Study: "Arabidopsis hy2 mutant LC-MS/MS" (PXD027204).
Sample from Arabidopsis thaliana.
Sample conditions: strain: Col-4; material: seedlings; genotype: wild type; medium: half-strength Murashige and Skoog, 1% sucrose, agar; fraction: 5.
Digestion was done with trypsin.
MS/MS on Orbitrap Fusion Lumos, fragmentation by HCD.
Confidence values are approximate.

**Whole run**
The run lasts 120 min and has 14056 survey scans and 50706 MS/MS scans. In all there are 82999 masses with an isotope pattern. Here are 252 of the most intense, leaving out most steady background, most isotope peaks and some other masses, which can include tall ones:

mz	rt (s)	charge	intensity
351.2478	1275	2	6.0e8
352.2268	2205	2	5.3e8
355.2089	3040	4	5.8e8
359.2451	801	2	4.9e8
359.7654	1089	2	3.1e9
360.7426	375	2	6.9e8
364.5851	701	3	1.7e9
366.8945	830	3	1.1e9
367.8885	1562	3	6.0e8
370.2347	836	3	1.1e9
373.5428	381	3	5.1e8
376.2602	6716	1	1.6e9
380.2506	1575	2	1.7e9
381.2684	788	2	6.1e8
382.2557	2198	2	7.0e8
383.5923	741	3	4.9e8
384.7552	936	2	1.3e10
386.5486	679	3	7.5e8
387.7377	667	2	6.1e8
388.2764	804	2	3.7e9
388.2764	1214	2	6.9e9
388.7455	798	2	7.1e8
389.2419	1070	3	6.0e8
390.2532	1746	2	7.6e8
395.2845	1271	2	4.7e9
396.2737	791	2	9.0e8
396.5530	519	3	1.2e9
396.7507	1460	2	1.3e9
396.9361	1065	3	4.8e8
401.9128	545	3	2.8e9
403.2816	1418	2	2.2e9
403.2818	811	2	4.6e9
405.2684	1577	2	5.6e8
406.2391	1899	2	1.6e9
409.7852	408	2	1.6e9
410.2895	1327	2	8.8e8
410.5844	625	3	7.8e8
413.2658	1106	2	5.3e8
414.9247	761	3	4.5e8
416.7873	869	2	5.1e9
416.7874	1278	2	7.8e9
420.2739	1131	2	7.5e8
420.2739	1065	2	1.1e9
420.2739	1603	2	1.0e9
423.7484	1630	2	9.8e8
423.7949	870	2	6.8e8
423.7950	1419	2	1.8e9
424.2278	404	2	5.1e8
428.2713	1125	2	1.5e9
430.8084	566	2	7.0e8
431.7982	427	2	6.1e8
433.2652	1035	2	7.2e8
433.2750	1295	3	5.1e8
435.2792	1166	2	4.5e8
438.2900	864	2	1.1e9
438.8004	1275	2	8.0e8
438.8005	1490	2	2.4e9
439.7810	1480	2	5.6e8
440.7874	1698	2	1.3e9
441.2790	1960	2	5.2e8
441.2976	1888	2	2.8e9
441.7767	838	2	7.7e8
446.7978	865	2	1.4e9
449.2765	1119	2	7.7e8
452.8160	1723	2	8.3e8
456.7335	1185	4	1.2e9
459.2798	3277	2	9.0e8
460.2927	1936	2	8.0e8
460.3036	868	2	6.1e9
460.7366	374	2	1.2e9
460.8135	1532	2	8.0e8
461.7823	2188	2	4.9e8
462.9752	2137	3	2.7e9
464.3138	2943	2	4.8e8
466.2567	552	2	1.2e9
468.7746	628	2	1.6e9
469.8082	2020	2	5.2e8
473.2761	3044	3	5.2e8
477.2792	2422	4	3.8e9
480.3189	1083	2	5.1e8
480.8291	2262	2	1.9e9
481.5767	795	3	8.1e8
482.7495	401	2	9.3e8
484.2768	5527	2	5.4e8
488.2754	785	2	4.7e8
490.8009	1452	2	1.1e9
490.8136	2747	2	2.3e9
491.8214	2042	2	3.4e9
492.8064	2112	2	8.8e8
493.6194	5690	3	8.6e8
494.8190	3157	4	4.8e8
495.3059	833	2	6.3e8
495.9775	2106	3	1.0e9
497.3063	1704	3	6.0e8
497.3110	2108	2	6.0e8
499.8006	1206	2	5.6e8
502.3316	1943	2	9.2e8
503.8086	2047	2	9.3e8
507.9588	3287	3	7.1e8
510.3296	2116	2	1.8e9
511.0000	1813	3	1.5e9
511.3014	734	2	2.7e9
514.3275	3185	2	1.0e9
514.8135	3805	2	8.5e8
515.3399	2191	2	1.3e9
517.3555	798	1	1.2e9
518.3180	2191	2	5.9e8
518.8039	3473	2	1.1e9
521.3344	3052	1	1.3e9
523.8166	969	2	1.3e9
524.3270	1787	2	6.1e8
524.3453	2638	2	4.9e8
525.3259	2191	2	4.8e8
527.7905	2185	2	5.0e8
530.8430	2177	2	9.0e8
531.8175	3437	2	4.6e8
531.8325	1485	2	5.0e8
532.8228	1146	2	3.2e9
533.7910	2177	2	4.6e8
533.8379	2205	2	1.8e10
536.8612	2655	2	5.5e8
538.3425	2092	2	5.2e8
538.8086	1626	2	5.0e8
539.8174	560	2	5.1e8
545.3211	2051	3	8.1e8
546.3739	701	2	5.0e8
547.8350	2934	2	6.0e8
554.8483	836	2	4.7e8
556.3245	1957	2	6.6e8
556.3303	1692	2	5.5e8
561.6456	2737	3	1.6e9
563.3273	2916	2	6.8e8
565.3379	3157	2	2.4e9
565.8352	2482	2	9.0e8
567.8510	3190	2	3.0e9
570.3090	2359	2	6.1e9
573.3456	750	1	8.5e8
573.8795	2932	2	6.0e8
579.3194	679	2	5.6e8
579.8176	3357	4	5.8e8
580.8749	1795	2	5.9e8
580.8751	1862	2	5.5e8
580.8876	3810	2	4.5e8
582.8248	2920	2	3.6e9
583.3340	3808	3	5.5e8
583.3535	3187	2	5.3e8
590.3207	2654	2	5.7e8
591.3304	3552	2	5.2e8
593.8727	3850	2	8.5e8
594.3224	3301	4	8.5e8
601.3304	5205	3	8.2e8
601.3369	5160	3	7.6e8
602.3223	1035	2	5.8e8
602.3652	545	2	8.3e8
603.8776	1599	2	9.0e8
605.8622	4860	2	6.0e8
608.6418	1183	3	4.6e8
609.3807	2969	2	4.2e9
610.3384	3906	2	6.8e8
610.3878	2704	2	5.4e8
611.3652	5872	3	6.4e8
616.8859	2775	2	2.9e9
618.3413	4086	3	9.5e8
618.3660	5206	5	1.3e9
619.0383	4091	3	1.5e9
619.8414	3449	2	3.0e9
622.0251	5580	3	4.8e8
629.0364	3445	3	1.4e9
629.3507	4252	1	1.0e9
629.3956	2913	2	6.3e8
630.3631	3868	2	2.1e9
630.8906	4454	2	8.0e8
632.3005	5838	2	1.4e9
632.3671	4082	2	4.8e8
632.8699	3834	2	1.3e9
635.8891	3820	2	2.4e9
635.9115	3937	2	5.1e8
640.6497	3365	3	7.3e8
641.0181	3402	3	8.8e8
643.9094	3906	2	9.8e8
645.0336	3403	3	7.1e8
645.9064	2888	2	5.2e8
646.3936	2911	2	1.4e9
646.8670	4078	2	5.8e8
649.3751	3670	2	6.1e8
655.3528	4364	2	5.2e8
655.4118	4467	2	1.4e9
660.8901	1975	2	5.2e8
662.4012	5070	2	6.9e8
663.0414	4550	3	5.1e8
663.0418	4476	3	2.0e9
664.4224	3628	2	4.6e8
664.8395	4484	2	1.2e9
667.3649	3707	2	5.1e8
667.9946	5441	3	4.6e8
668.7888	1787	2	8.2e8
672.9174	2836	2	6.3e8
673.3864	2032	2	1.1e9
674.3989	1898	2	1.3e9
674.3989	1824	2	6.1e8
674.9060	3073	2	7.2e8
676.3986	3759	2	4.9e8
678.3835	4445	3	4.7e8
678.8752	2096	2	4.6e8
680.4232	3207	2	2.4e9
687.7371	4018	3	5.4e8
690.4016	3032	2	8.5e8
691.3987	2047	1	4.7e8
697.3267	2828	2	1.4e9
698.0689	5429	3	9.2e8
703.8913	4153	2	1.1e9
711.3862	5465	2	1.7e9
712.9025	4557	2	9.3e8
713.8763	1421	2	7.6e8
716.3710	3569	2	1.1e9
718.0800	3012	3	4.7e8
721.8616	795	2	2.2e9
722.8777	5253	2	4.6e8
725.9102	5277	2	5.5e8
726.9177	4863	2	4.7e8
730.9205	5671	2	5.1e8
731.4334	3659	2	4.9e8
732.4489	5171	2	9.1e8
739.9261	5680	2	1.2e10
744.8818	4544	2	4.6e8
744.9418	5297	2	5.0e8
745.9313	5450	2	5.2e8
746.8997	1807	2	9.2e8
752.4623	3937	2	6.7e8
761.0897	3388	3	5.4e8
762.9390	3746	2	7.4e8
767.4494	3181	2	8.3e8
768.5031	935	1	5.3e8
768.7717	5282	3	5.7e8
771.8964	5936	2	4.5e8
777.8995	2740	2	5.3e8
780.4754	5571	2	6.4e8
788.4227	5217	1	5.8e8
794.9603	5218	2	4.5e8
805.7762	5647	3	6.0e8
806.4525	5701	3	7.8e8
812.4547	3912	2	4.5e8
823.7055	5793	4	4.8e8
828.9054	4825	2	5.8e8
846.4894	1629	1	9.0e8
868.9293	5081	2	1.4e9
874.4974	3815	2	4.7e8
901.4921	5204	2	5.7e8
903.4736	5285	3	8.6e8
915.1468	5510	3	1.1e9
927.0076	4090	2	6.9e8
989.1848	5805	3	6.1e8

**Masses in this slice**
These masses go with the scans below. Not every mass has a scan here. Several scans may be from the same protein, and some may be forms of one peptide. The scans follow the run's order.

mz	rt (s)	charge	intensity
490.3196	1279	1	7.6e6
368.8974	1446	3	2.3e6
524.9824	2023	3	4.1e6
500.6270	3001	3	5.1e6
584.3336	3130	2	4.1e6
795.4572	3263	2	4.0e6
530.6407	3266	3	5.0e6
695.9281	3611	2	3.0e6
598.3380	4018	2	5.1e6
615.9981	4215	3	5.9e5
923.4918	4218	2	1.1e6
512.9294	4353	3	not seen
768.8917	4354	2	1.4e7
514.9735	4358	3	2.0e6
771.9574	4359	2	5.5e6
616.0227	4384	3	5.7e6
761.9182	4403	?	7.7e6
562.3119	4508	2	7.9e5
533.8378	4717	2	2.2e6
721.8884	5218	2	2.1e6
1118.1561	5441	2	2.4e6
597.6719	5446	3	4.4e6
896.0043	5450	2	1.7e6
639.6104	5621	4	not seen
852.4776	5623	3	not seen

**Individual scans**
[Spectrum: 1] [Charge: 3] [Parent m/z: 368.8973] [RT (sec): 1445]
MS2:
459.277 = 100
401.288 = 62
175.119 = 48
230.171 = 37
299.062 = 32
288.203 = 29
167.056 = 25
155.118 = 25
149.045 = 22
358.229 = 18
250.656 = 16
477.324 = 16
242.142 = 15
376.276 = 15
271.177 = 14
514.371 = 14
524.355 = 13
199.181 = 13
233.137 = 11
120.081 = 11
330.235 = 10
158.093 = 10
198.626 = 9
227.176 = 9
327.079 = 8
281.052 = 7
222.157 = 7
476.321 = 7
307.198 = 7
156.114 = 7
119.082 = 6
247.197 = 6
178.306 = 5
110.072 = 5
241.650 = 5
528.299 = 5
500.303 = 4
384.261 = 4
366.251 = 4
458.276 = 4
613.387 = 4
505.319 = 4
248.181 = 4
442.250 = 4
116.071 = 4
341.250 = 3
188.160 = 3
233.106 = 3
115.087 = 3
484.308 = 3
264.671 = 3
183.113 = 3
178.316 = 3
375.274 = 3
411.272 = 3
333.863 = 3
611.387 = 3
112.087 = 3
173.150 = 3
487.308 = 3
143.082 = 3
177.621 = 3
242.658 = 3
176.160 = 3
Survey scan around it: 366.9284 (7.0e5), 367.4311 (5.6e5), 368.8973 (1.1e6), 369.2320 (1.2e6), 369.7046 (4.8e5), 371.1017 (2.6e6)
Best candidate: (+229.16)-QAALAFVR [speculative, 30%]; other [fair, 70%]
Matched peaks:
ion	m/z
y1	175.119
intact tag	230.171
b1	358.229
imm(F)	120.081
a1	330.235
y1-NH3	158.093
b3	500.303
b4	613.387
imm(R-NH3)	112.087

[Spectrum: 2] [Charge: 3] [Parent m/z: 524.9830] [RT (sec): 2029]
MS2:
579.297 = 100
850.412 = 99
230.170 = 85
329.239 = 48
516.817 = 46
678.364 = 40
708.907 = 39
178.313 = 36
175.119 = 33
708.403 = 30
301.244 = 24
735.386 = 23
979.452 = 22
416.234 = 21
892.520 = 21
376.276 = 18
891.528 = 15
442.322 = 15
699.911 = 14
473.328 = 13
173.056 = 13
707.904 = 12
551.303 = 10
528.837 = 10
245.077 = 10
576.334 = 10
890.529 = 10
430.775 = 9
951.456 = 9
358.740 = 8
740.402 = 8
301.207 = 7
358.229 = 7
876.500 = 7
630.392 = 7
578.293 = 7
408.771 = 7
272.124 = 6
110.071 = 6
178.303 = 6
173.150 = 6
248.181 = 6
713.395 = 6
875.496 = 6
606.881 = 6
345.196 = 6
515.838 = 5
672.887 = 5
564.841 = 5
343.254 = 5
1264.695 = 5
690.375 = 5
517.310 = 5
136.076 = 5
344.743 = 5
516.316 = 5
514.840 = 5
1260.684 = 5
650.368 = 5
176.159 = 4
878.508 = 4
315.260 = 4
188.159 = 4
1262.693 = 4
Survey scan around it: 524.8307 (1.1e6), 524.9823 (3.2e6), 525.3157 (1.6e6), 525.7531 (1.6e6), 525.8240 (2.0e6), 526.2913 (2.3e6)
Best candidate: (+229.16)-AMAK(+229.16)PVVGADR [good, 90%]
Matched peaks:
ion	m/z
intact tag	230.170
y1	175.119
b10++	699.911
b6++	528.837
b4++	430.775
b1	301.207
y7	713.395
b8++	606.881

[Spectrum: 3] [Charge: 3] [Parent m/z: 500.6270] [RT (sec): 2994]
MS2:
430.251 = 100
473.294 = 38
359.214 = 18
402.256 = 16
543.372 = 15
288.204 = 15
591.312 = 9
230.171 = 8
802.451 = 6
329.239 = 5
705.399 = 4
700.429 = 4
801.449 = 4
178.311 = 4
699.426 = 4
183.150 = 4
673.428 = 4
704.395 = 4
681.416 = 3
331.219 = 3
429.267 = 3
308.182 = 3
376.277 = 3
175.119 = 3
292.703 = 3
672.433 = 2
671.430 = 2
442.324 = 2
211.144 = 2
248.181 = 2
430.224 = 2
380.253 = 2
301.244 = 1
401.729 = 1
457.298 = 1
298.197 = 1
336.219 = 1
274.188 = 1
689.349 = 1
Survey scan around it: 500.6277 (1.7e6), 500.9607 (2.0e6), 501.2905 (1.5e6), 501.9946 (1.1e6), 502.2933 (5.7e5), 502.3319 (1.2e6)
Best candidate: no confident match

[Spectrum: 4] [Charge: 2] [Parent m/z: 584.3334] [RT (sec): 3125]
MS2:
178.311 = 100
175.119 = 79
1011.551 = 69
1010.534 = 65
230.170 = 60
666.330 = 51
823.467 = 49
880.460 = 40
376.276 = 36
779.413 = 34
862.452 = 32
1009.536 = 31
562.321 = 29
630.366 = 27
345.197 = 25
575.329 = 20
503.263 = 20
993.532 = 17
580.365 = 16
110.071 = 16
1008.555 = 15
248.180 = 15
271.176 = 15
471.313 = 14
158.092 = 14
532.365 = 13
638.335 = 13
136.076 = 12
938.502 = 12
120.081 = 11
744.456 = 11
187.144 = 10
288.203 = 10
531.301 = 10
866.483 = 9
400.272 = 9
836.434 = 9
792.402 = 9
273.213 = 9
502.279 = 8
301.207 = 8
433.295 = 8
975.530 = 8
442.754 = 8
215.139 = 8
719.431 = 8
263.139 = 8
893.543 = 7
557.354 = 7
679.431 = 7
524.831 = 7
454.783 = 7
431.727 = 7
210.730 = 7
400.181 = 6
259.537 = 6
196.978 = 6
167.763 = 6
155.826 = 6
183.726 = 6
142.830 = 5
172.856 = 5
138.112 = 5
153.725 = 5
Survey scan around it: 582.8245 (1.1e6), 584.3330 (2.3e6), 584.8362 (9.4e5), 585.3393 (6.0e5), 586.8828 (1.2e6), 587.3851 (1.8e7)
Best candidate: (+229.16)-DGTYLTLR [firm, 98%]
Matched peaks:
ion	m/z
y1	175.119
intact tag	230.170
b4	666.330
y7	823.467
b6	880.460
b5	779.413
b6-H2O	862.452
b1	345.197
p-H2O++	575.329
b3	503.263
y2-NH3	271.176
y1-NH3	158.092
a4	638.335
imm(Y)	136.076
y2	288.203
b7-H2O	975.530

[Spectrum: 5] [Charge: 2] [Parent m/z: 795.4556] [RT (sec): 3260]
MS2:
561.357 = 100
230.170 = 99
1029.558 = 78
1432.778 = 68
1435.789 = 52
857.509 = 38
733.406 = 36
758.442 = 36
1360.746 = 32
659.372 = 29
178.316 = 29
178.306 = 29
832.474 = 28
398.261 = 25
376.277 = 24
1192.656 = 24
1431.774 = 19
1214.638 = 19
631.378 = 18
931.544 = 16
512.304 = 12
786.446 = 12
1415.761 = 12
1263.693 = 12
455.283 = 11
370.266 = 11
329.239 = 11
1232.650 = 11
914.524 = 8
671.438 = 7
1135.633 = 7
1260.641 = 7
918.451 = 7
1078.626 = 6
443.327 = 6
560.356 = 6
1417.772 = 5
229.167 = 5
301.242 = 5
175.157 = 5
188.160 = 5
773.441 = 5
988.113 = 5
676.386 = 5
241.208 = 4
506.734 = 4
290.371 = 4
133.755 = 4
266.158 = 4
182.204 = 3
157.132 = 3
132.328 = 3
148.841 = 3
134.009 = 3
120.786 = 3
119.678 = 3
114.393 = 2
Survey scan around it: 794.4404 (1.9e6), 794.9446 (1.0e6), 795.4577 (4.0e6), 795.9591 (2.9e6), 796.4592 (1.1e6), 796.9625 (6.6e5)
Best candidate: (+229.16)-PAGGFVVGDGQK(+229.16) [firm, 99%]
Matched peaks:
ion	m/z
y3	561.357
intact tag	230.170
b9	1029.558
b7	857.509
y5	733.406
b6	758.442
b5	659.372
y6	832.474
b2	398.261
y1	376.277
y10	1192.656
b11	1214.638
a5	631.378
y7	931.544
b4	512.304
p-H2O++	786.446
y11	1263.693
b3	455.283
a2	370.266
b8	914.524
y9	1135.633
y4	676.386

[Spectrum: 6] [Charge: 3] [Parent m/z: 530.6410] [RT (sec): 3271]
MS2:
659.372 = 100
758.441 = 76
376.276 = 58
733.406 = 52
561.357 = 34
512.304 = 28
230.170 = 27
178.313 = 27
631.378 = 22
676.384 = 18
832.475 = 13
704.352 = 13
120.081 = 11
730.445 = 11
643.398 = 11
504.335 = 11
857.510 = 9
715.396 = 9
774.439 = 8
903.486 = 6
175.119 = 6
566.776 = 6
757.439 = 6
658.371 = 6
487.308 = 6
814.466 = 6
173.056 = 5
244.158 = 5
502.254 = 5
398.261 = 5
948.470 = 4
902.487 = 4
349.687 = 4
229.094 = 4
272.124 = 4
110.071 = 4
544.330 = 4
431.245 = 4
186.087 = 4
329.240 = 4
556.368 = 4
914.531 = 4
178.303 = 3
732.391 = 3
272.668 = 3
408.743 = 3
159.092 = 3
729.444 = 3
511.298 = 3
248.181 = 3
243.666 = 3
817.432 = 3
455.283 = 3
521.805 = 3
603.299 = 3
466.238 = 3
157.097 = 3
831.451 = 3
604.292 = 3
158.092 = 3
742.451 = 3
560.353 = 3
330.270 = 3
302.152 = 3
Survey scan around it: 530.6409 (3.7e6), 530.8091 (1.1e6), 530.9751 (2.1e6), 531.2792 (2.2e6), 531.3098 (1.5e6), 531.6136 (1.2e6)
The same neutral mass as scan 5, in a different charge state and at about the same time. Shared peaks include scan 5's b6, b7, b8, y1, y3, y4, y5 and y6.
Best candidate: (+229.16)-PAGGFVVGDGQK(+229.16) [firm, 99%]
Matched peaks:
ion	m/z
b5	659.372
b6	758.441
y1	376.276
y5	733.406
y3	561.357
b4	512.304
intact tag	230.170
a5	631.378
y4	676.384
y6	832.475
imm(F)	120.081
a6	730.445
y2	504.335
b7	857.510
y5-H2O	715.396
y4-H2O	658.371
y2-NH3	487.308
y6-H2O	814.466
int GD	173.056
y2-NH3++	244.158
b2	398.261
int VGD	272.124
y3-NH3	544.330
int GQ	186.087
b8	914.531
y3-NH3++	272.668
b3	455.283
int VG	157.097
int GQ-CO	158.092

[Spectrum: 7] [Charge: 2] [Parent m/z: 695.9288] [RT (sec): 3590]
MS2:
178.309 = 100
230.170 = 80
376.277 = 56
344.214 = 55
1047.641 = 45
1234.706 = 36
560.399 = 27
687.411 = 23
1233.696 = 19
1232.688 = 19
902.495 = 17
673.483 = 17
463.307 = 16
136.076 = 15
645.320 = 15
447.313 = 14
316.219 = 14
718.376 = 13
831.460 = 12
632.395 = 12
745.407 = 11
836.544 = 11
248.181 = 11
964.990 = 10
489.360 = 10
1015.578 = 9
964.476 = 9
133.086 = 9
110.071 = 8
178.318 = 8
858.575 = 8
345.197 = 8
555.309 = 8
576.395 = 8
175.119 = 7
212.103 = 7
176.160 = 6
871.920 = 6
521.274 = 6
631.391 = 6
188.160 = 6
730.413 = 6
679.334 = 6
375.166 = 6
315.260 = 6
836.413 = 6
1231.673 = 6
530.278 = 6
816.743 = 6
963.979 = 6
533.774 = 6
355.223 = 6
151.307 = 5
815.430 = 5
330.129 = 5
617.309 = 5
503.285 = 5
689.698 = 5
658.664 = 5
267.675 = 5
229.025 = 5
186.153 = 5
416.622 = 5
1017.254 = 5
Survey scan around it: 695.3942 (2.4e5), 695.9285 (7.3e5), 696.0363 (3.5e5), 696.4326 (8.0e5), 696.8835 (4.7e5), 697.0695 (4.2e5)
Best candidate: (+229.16)-NPNYLAIK(+229.16) [firm, 99%]
Matched peaks:
ion	m/z
intact tag	230.170
y1	376.277
b1	344.214
y7	1047.641
y3	560.399
p-NH3++	687.411
b6	902.495
y4	673.483
imm(Y)	136.076
a1	316.219
b4	718.376
b5	831.460
y5	836.544
y2	489.360
b7	1015.578
b3	555.309
int PNY	375.166

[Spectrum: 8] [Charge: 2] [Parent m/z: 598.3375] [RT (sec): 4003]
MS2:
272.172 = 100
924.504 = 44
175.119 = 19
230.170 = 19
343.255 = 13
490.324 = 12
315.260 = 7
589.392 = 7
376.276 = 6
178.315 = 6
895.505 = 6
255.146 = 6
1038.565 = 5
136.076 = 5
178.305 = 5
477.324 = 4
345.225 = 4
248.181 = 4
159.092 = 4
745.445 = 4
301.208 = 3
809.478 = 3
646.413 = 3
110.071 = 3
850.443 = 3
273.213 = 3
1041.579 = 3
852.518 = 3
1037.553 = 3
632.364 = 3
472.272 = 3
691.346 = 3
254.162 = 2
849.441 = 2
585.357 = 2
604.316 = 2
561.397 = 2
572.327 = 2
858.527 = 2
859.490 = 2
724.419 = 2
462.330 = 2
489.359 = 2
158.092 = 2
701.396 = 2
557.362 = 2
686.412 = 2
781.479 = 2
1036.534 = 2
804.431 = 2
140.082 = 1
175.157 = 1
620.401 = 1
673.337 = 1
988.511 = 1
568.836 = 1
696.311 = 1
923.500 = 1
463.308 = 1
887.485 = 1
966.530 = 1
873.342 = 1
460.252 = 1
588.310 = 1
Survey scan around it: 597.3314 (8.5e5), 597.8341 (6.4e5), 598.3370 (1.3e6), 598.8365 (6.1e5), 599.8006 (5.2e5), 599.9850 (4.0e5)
Best candidate: (+229.16)-IFVGYDPR [firm, 99%]
Matched peaks:
ion	m/z
y2	272.172
b6	924.504
y1	175.119
intact tag	230.170
b1	343.255
b2	490.324
a1	315.260
b3	589.392
y2-NH3	255.146
imm(Y)	136.076
b5	809.478
b4	646.413
y2-H2O	254.162
a3	561.397
a2	462.330
y1-NH3	158.092
a5	781.479

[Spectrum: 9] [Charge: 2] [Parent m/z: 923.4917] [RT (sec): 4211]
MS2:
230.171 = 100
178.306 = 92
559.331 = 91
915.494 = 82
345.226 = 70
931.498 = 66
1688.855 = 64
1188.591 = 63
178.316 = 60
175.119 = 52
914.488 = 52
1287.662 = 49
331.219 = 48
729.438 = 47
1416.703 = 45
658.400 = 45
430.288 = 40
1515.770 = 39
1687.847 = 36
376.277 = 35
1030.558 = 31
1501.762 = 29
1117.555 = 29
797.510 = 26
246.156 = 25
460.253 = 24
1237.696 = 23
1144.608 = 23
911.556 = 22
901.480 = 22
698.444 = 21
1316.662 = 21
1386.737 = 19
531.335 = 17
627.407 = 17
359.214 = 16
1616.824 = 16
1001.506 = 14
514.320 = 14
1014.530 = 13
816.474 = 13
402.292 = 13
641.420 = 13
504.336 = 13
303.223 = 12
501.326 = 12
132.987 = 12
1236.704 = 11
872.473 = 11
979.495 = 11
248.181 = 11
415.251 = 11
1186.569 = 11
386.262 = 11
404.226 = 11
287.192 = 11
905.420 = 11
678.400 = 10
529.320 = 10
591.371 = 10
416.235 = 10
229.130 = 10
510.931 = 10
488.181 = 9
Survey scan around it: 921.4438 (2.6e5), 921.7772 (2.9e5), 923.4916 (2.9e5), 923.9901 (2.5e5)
Best candidate: (+229.16)-TVEVASDVNIEDVAR [firm, 99%]
Matched peaks:
ion	m/z
intact tag	230.171
b3	559.331
y8	915.494
y3	345.226
b7	931.498
y11	1188.591
y1	175.119
p-H2O++	914.488
y12	1287.662
b1	331.219
b5	729.438
y13	1416.703
b4	658.400
b2	430.288
y14	1515.770
b8	1030.558
b12	1501.762
y10	1117.555
y2	246.156
y4	460.253
b9	1144.608
b11	1386.737
a3	531.335
b6	816.474
a2	402.292
a1	303.223
y2-NH3	229.130

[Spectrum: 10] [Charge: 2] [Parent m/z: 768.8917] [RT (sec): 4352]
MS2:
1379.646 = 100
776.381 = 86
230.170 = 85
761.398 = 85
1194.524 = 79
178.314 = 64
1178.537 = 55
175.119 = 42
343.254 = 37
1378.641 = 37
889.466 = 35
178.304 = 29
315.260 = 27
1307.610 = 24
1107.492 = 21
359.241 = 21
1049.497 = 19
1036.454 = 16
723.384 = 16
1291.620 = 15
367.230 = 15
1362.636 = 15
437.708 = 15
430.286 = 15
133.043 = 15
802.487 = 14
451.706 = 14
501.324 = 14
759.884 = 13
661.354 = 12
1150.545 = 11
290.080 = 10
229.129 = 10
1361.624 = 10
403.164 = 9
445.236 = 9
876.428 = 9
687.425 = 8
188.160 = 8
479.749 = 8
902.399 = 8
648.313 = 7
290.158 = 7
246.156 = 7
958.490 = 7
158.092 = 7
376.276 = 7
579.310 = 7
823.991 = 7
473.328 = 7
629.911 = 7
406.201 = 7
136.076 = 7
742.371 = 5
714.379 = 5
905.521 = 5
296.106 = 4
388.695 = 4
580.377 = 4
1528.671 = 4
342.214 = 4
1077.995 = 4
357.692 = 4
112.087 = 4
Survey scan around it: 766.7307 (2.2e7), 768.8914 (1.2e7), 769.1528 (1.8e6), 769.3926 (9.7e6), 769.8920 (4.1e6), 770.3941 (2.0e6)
Best candidate: (+229.16)-LSAC(+57.02)DLC(+57.02)EIAR [firm, 99%]
Matched peaks:
ion	m/z
b5	776.381
intact tag	230.170
y6	761.398
y10	1194.524
b8	1178.537
y1	175.119
b1	343.254
b6	889.466
a1	315.260
y9	1107.492
y3	359.241
b7	1049.497
y8	1036.454
b9	1291.620
b2	430.286
imm(C(cam))	133.043
b3	501.324
p-H2O++	759.884
b4	661.354
a8	1150.545
int C(+57.02)E	290.080
y2-NH3	229.129
int LC(+57.02)E	403.164
y7	876.428
y5	648.313
y2	246.156
y1-NH3	158.092
a3	473.328
y3-NH3	342.214
imm(R-NH3)	112.087
Another precursor seems to contribute: (+229.16)-HPDYC(+57.02)ISC(+57.02)YSSVDVK(+229.16)PSIEK(+229.16), charge 4, m/z 768.65; its peaks: y1 376.276, b3 579.310, b4 742.371, y5 802.487, b5 902.399

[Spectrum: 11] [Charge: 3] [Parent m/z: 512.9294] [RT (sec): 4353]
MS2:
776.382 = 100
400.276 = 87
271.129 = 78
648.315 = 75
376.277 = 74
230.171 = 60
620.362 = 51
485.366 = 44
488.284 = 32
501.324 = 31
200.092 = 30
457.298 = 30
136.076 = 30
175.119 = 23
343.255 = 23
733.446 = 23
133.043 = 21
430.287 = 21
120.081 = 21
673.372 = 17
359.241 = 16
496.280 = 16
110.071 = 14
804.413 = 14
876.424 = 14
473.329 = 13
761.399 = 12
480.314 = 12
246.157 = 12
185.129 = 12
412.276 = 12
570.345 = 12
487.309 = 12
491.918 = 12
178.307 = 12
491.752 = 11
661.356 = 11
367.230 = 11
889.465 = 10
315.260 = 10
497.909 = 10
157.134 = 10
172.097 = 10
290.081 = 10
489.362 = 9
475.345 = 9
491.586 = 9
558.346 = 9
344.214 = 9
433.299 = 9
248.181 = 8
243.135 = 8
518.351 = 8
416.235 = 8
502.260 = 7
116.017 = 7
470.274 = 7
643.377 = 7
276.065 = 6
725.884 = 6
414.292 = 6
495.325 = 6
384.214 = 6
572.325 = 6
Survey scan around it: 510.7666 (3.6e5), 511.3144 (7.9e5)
Same neutral mass as scan 10, at another charge and at about the same time. Recurring here: scan 10's b5, b6, y1, y2, y3, y5, y6 and y7.
Best candidate: (+229.16)-LSAC(+57.02)DLC(+57.02)EIAR [firm, 99%]
Matched peaks:
ion	m/z
b5	776.382
y5	648.315
intact tag	230.171
y4	488.284
b3	501.324
y1	175.119
b1	343.255
imm(C(cam))	133.043
b2	430.287
y3	359.241
y7	876.424
a3	473.329
y6	761.399
y2	246.157
b2-H2O	412.276
b4	661.356
b6	889.465
a1	315.260
y4-H2O	470.274

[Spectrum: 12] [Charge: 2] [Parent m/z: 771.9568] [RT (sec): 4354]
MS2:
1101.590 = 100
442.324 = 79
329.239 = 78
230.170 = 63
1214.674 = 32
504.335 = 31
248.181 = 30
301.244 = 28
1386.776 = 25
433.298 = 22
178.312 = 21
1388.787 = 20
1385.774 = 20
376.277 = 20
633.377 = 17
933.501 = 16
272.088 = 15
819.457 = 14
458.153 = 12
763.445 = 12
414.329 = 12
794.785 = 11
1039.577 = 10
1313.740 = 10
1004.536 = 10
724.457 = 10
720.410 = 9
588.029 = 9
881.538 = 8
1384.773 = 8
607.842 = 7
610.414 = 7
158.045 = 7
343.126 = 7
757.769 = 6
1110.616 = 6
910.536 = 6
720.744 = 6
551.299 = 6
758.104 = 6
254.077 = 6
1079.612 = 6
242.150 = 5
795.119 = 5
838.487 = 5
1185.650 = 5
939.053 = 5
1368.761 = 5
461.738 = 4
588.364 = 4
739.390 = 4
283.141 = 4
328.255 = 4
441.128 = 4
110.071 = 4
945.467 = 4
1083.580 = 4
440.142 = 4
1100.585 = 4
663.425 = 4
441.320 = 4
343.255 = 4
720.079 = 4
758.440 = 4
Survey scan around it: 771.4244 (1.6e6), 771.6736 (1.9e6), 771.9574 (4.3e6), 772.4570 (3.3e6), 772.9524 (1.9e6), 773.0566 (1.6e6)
Best candidate: (+229.16)-VLPANWEAGK(+229.16) [firm, 99%]
Matched peaks:
ion	m/z
y8	1101.590
b2	442.324
b1	329.239
intact tag	230.170
y9	1214.674
y3	504.335
a1	301.244
y2	433.298
y1	376.277
y4	633.377
y6	933.501
y5	819.457
p-NH3++	763.445
a2	414.329
b7	1039.577
y7	1004.536
b5	724.457
y9++	607.842
b4	610.414
b8	1110.616
b6	910.536
y8++	551.299
int PAN	283.141
y8-H2O	1083.580

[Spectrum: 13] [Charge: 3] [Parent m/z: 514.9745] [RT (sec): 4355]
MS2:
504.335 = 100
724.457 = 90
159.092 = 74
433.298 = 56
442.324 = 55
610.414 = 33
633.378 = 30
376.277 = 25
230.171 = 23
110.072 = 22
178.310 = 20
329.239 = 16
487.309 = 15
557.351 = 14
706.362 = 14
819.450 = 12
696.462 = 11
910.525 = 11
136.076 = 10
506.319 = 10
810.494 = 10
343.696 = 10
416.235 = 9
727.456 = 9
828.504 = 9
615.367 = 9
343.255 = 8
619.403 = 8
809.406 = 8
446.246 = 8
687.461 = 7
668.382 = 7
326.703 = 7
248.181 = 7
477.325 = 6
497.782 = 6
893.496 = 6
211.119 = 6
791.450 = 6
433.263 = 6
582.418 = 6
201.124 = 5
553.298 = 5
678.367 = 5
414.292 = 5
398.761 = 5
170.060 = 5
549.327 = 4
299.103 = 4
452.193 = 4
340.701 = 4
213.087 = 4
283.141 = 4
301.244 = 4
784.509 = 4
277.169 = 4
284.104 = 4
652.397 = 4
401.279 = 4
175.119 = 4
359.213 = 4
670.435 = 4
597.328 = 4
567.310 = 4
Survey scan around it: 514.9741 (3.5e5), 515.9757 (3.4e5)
The same neutral mass as scan 12, at another charge and at about the same time. Shared peaks include scan 12's b2, b4, b5, y1, y2, y3, y4 and y5.
Best candidate: (+229.16)-VLPANWEAGK(+229.16) [firm, 99%]
Matched peaks:
ion	m/z
y3	504.335
b5	724.457
imm(W)	159.092
y2	433.298
b2	442.324
b4	610.414
y4	633.378
y1	376.277
intact tag	230.171
b1	329.239
y3-NH3	487.309
y5	819.450
a5	696.462
y4-H2O	615.367
a4	582.418
int PAN	283.141
a1	301.244

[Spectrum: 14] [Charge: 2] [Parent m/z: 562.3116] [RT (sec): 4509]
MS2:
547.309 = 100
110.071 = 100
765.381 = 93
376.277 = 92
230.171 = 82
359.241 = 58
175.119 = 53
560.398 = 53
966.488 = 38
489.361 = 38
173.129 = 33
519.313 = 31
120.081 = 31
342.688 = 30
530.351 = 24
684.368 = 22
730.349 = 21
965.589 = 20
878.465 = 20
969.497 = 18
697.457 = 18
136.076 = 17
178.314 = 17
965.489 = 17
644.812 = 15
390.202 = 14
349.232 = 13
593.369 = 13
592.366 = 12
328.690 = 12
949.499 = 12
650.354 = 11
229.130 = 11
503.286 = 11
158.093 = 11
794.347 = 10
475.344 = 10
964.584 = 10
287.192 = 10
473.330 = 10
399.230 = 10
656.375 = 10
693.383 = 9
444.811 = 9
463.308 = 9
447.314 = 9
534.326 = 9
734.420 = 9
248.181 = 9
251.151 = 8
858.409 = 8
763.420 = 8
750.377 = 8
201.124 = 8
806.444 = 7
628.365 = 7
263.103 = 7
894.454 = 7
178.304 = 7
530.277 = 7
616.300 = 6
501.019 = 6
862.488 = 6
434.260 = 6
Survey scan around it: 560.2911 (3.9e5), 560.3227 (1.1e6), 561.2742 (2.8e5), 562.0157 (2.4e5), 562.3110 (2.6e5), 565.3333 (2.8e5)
Best candidate: (+229.16)-C(+57.02)LFDLAR [firm, 99%]
Matched peaks:
ion	m/z
b4	765.381
intact tag	230.171
y3	359.241
y1	175.119
imm(F)	120.081
b5	878.465
b1	390.202
b6	949.499
b3	650.354
y2-NH3	229.130
b2	503.286
y1-NH3	158.093
y6	734.420

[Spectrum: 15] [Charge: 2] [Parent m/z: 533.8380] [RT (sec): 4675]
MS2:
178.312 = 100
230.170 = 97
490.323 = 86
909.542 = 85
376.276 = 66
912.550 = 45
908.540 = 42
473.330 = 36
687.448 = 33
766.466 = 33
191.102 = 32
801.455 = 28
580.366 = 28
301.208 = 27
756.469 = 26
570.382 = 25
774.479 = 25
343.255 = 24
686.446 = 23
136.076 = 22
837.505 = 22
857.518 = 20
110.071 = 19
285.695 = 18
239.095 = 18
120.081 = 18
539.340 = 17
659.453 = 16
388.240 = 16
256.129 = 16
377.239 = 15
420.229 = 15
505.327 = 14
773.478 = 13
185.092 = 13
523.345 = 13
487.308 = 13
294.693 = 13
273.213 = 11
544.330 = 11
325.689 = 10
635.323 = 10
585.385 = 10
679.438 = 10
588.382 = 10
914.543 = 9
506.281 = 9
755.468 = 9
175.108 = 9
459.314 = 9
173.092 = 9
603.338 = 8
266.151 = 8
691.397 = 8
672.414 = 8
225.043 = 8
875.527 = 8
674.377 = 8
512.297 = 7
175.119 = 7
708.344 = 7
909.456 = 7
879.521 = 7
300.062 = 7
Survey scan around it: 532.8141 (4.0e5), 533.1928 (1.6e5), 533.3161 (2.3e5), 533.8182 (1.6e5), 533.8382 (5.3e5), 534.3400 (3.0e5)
Best candidate: unidentified

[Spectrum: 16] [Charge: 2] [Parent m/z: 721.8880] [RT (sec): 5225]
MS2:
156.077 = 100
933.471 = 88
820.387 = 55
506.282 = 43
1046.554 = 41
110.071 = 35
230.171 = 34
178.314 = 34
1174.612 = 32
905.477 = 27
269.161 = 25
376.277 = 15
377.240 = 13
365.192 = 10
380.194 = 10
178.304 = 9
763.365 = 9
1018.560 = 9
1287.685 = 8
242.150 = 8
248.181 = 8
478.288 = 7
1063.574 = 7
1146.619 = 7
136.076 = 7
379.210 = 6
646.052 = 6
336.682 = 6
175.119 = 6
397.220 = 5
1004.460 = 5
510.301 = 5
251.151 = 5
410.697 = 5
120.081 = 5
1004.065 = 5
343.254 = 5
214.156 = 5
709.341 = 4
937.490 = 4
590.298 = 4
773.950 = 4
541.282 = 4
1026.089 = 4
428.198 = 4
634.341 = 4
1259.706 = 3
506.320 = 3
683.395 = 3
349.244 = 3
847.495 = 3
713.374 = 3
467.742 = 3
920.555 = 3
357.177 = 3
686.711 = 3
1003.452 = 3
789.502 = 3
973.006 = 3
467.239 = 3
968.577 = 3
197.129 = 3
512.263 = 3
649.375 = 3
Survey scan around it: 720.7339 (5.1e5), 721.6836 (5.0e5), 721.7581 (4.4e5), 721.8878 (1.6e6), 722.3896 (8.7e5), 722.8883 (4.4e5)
Best candidate: (+229.16)-FEPC(+57.02)GLIQLH [firm, 99%]
Matched peaks:
ion	m/z
y1	156.077
b6	933.471
b5	820.387
b2	506.282
b7	1046.554
imm(H)	110.071
intact tag	230.171
b8	1174.612
a6	905.477
y2	269.161
b1	377.240
y3-NH3	380.194
b4	763.365
a7	1018.560
int IQ	242.150
a2	478.288
a8	1146.619
y3-H2O	379.210
y3	397.220
y4	510.301
y2-H2O	251.151
imm(F)	120.081
int IQ-CO	214.156
y8	937.490
int PC(+57.02)GLI	541.282
int PC(+57.02)GL	428.198
a1	349.244
p-NH3++	713.374

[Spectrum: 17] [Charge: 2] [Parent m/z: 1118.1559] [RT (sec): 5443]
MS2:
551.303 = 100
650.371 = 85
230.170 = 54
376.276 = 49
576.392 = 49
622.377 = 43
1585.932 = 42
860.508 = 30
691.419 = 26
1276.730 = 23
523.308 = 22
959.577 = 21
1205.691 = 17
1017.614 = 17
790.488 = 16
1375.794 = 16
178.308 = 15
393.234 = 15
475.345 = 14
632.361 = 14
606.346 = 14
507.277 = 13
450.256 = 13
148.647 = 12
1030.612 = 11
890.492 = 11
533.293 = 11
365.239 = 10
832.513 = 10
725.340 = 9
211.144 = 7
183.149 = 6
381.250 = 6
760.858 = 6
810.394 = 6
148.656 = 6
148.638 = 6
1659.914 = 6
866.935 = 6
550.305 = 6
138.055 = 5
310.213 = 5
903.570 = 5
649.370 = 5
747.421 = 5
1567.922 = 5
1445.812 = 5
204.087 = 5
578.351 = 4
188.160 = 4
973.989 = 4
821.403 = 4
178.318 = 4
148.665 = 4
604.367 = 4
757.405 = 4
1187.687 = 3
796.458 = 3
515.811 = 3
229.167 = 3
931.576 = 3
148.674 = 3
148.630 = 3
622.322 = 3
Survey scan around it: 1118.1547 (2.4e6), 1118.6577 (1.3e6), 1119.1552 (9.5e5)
Best candidate: (+229.16)-YGTVPIVASTGGLVDTVK(+229.16) [firm, 99%]
Matched peaks:
ion	m/z
b3	551.303
b4	650.371
intact tag	230.170
y1	376.276
y3	576.392
a4	622.377
y14	1585.932
b6	860.508
y4	691.419
y11	1276.730
a3	523.308
b7	959.577
y10	1205.691
y8	1017.614
y5	790.488
y12	1375.794
b1	393.234
y2	475.345
b4-H2O	632.361
b2	450.256
b8	1030.612
b3-H2O	533.293
a1	365.239
a6	832.513
int PI	211.144
int PI-CO	183.149
int PIVA	381.250
b15	1659.914
int VPI	310.213
y6	903.570
b5	747.421
y14-H2O	1567.922
b13	1445.812
y10-H2O	1187.687
a7	931.576

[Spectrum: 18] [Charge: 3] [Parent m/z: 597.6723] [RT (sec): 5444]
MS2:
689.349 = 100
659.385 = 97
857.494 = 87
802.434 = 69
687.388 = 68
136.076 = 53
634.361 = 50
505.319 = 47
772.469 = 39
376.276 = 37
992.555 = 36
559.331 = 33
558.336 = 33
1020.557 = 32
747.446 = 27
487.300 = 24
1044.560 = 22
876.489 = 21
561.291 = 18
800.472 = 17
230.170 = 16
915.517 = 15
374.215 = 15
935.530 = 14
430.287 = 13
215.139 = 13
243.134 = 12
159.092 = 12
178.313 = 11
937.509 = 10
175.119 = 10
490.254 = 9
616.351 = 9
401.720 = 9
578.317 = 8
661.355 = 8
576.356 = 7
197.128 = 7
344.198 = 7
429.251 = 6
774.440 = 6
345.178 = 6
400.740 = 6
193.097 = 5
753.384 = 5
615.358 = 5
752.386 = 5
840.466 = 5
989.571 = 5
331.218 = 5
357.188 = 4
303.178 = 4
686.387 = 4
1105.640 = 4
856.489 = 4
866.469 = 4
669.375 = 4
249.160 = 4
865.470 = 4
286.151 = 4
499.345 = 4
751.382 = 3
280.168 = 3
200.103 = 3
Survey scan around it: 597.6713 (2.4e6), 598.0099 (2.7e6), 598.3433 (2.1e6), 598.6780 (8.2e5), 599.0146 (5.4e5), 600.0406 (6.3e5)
Best candidate: (+229.16)-MEAQILELEEK(+229.16) [firm, 99%]
Matched peaks:
ion	m/z
b4	689.349
b5	802.434
y3	634.361
y2	505.319
y1	376.276
y4	747.446
b7	1044.560
y5	876.489
b3	561.291
intact tag	230.170
b6	915.517
b2	490.254
y3-H2O	616.351
a4	661.355
a5	774.440
y6	989.571
Another precursor seems to contribute: (+229.16)-TVEQLGYITALAQR, charge 3, m/z 598.01; its peaks: y1 175.119, y2 303.178, y3 374.215, b2 430.287, y4 487.300, y5 558.336, b3 559.331, y6 659.385, b4 687.388, y7 772.469, b5 800.472, b6 857.494, y8 935.530, y9 992.555, b7 1020.557, y10 1105.640

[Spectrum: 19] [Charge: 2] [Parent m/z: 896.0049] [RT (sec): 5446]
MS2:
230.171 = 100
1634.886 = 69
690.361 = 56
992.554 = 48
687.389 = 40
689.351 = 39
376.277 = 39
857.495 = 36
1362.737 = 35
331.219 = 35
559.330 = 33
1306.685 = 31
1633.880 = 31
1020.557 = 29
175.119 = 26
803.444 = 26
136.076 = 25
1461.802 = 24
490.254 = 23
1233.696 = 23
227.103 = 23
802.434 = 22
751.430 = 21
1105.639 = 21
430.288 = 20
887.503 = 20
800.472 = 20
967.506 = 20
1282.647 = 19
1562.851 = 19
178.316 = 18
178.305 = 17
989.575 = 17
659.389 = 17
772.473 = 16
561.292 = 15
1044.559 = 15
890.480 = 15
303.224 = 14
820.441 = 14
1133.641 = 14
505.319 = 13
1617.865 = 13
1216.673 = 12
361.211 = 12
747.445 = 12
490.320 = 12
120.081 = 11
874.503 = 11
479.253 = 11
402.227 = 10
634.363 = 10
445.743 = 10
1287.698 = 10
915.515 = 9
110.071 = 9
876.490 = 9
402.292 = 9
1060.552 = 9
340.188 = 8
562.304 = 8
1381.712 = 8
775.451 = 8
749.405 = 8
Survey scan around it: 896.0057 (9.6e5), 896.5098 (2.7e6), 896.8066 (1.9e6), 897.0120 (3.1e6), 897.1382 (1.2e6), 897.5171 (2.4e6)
Same neutral mass as scan 18, in a different charge state and at about the same time. Recurring here: that scan's b6, b7, y1, y2, y3, y4, y5 and y6.
Best candidate: (+229.16)-MEAQILELEEK(+229.16) [firm, 99%]
Matched peaks:
ion	m/z
intact tag	230.171
b4	689.351
y1	376.277
b2	490.254
b5	802.434
y6	989.575
b3	561.292
b7	1044.559
y2	505.319
b1	361.211
y4	747.445
y3	634.363
b6	915.515
y5	876.490
Another precursor seems to contribute: (+229.16)-TVEQLGYITALAQR, charge 2, m/z 896.51; its peaks: y1 175.119, b2 430.288, b3 559.330, y6 659.389, b4 687.389, y7 772.473, b5 800.472, b6 857.495, y9 992.554, b7 1020.557, y10 1105.639, b8 1133.641, y11 1233.696, y12 1362.737, y13 1461.802

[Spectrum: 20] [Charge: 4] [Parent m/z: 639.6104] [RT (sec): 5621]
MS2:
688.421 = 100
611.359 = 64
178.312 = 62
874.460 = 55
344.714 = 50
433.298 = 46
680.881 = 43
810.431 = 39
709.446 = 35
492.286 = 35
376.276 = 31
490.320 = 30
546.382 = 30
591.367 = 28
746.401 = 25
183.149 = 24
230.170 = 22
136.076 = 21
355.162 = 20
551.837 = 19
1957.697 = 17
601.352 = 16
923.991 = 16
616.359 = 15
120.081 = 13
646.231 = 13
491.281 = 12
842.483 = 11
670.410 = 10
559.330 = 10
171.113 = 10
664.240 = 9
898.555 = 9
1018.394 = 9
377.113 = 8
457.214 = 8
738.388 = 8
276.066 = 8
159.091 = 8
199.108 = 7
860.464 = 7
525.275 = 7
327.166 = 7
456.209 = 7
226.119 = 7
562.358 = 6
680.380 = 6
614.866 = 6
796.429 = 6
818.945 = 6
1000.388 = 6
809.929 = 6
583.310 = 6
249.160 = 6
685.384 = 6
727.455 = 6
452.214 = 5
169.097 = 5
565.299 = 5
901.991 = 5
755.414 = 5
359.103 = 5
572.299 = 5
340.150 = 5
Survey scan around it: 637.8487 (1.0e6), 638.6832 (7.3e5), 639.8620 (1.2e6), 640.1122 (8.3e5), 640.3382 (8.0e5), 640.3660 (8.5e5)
Best candidate: (+229.16)-DTIWK(+229.16)EEMQQVYLGK(+229.16) [firm, 99%]
Matched peaks:
ion	m/z
b10++	874.460
y2	433.298
b7++	680.881
b9++	810.431
y4	709.446
y1	376.276
y3	546.382
b8++	746.401
intact tag	230.170
imm(Y)	136.076
b5++	551.837
b11++	923.991
b6++	616.359
b3	559.330
imm(W)	159.091

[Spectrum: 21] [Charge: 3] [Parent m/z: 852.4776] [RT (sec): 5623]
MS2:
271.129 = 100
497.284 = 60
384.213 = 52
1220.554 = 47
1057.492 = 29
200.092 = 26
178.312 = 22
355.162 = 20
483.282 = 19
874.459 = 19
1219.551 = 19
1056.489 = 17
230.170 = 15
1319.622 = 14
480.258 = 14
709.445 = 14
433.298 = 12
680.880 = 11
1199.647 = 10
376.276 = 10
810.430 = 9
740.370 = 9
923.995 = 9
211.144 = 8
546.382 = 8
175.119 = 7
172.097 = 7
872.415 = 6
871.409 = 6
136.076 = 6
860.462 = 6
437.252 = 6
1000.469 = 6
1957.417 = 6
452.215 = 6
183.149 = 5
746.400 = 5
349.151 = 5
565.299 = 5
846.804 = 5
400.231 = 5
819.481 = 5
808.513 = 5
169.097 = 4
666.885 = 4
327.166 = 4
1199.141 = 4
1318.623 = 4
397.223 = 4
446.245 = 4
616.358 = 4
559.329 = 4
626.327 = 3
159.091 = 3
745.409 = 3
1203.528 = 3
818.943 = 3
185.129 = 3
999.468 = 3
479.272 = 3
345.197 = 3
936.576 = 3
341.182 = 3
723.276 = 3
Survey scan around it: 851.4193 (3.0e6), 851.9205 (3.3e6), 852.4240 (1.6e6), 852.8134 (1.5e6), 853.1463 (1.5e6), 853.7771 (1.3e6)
Same neutral mass as scan 20, in a different charge state and at about the same time. Shared peaks include that scan's b8++, b9++, b10++, b11++, y1, y2, y3 and y4.
Best candidate: (+229.16)-DTIWK(+229.16)EEMQQVYLGK(+229.16) [firm, 99%]
Matched peaks:
ion	m/z
b10++	874.459
intact tag	230.170
y4	709.445
y2	433.298
b7++	680.880
y1	376.276
b9++	810.430
b11++	923.995
y3	546.382
imm(Y)	136.076
b8++	746.400
p-NH3+++	846.804
y5	808.513
b2	446.245
b6++	616.358
b3	559.329
imm(W)	159.091
b4	745.409
b1	345.197
y6	936.576

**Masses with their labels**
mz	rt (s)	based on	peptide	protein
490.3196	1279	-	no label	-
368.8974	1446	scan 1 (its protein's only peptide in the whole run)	(+229.16)-QAALAFVR (only a guess)	Serine/arginine repetitive matrix protein (A0A178VYY7), if the peptide is right (rests on one peptide)
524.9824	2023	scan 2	(+229.16)-AMAK(+229.16)PVVGADR	EXLA2
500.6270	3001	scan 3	no label	-
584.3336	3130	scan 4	(+229.16)-DGTYLTLR	AMPD
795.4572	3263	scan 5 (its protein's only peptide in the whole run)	(+229.16)-PAGGFVVGDGQK(+229.16)	STP1 (rests on one peptide)
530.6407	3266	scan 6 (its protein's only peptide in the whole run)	(+229.16)-PAGGFVVGDGQK(+229.16)	STP1 (rests on one peptide)
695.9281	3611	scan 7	(+229.16)-NPNYLAIK(+229.16)	EXLA2
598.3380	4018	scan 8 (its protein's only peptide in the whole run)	(+229.16)-IFVGYDPR	CDI (rests on one peptide)
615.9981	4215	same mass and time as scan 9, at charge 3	(+229.16)-TVEVASDVNIEDVAR	AAA1
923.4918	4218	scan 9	(+229.16)-TVEVASDVNIEDVAR	AAA1
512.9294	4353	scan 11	(+229.16)-LSAC(+57.02)DLC(+57.02)EIAR	AMPD
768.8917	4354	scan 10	(+229.16)-LSAC(+57.02)DLC(+57.02)EIAR	AMPD
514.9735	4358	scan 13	(+229.16)-VLPANWEAGK(+229.16)	EXLA2
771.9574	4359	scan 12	(+229.16)-VLPANWEAGK(+229.16)	EXLA2
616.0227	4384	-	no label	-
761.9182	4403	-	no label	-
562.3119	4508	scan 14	(+229.16)-C(+57.02)LFDLAR	AAA1
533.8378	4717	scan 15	no label	-
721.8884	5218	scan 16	(+229.16)-FEPC(+57.02)GLIQLH	GBSS1
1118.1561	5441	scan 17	(+229.16)-YGTVPIVASTGGLVDTVK(+229.16)	GBSS1
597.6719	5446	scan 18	(+229.16)-MEAQILELEEK(+229.16)	GBSS1
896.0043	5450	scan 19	(+229.16)-MEAQILELEEK(+229.16)	GBSS1
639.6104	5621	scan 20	(+229.16)-DTIWK(+229.16)EEMQQVYLGK(+229.16)	AMPD
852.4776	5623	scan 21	(+229.16)-DTIWK(+229.16)EEMQQVYLGK(+229.16)	AMPD

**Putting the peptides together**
- Scans 2, 7, 12 and 13: 3 peptides of Expansin-like A2 (EXLA2, Q9SVE5). These scans cover residues 116-126, 160-167 and 231-240 of its 265 residues.
- Scans 4, 10, 11, 20 and 21: 3 peptides of AMP deaminase (AMPD, O80452). These scans cover residues 423-430, 761-771 and 816-830 of its 839 residues.
- Scans 9 and 14: 2 peptides of Katanin p60 ATPase-containing subunit A1 (AAA1, Q9SEX2). These scans cover residues 322-328 and 428-442 of its 523 residues.
- Scans 16, 17, 18 and 19: 3 peptides of Granule-bound starch synthase 1, chloroplastic/amyloplastic (GBSS1, Q9MAQ0). These scans cover residues 443-453, 485-494 and 498-515 of its 610 residues.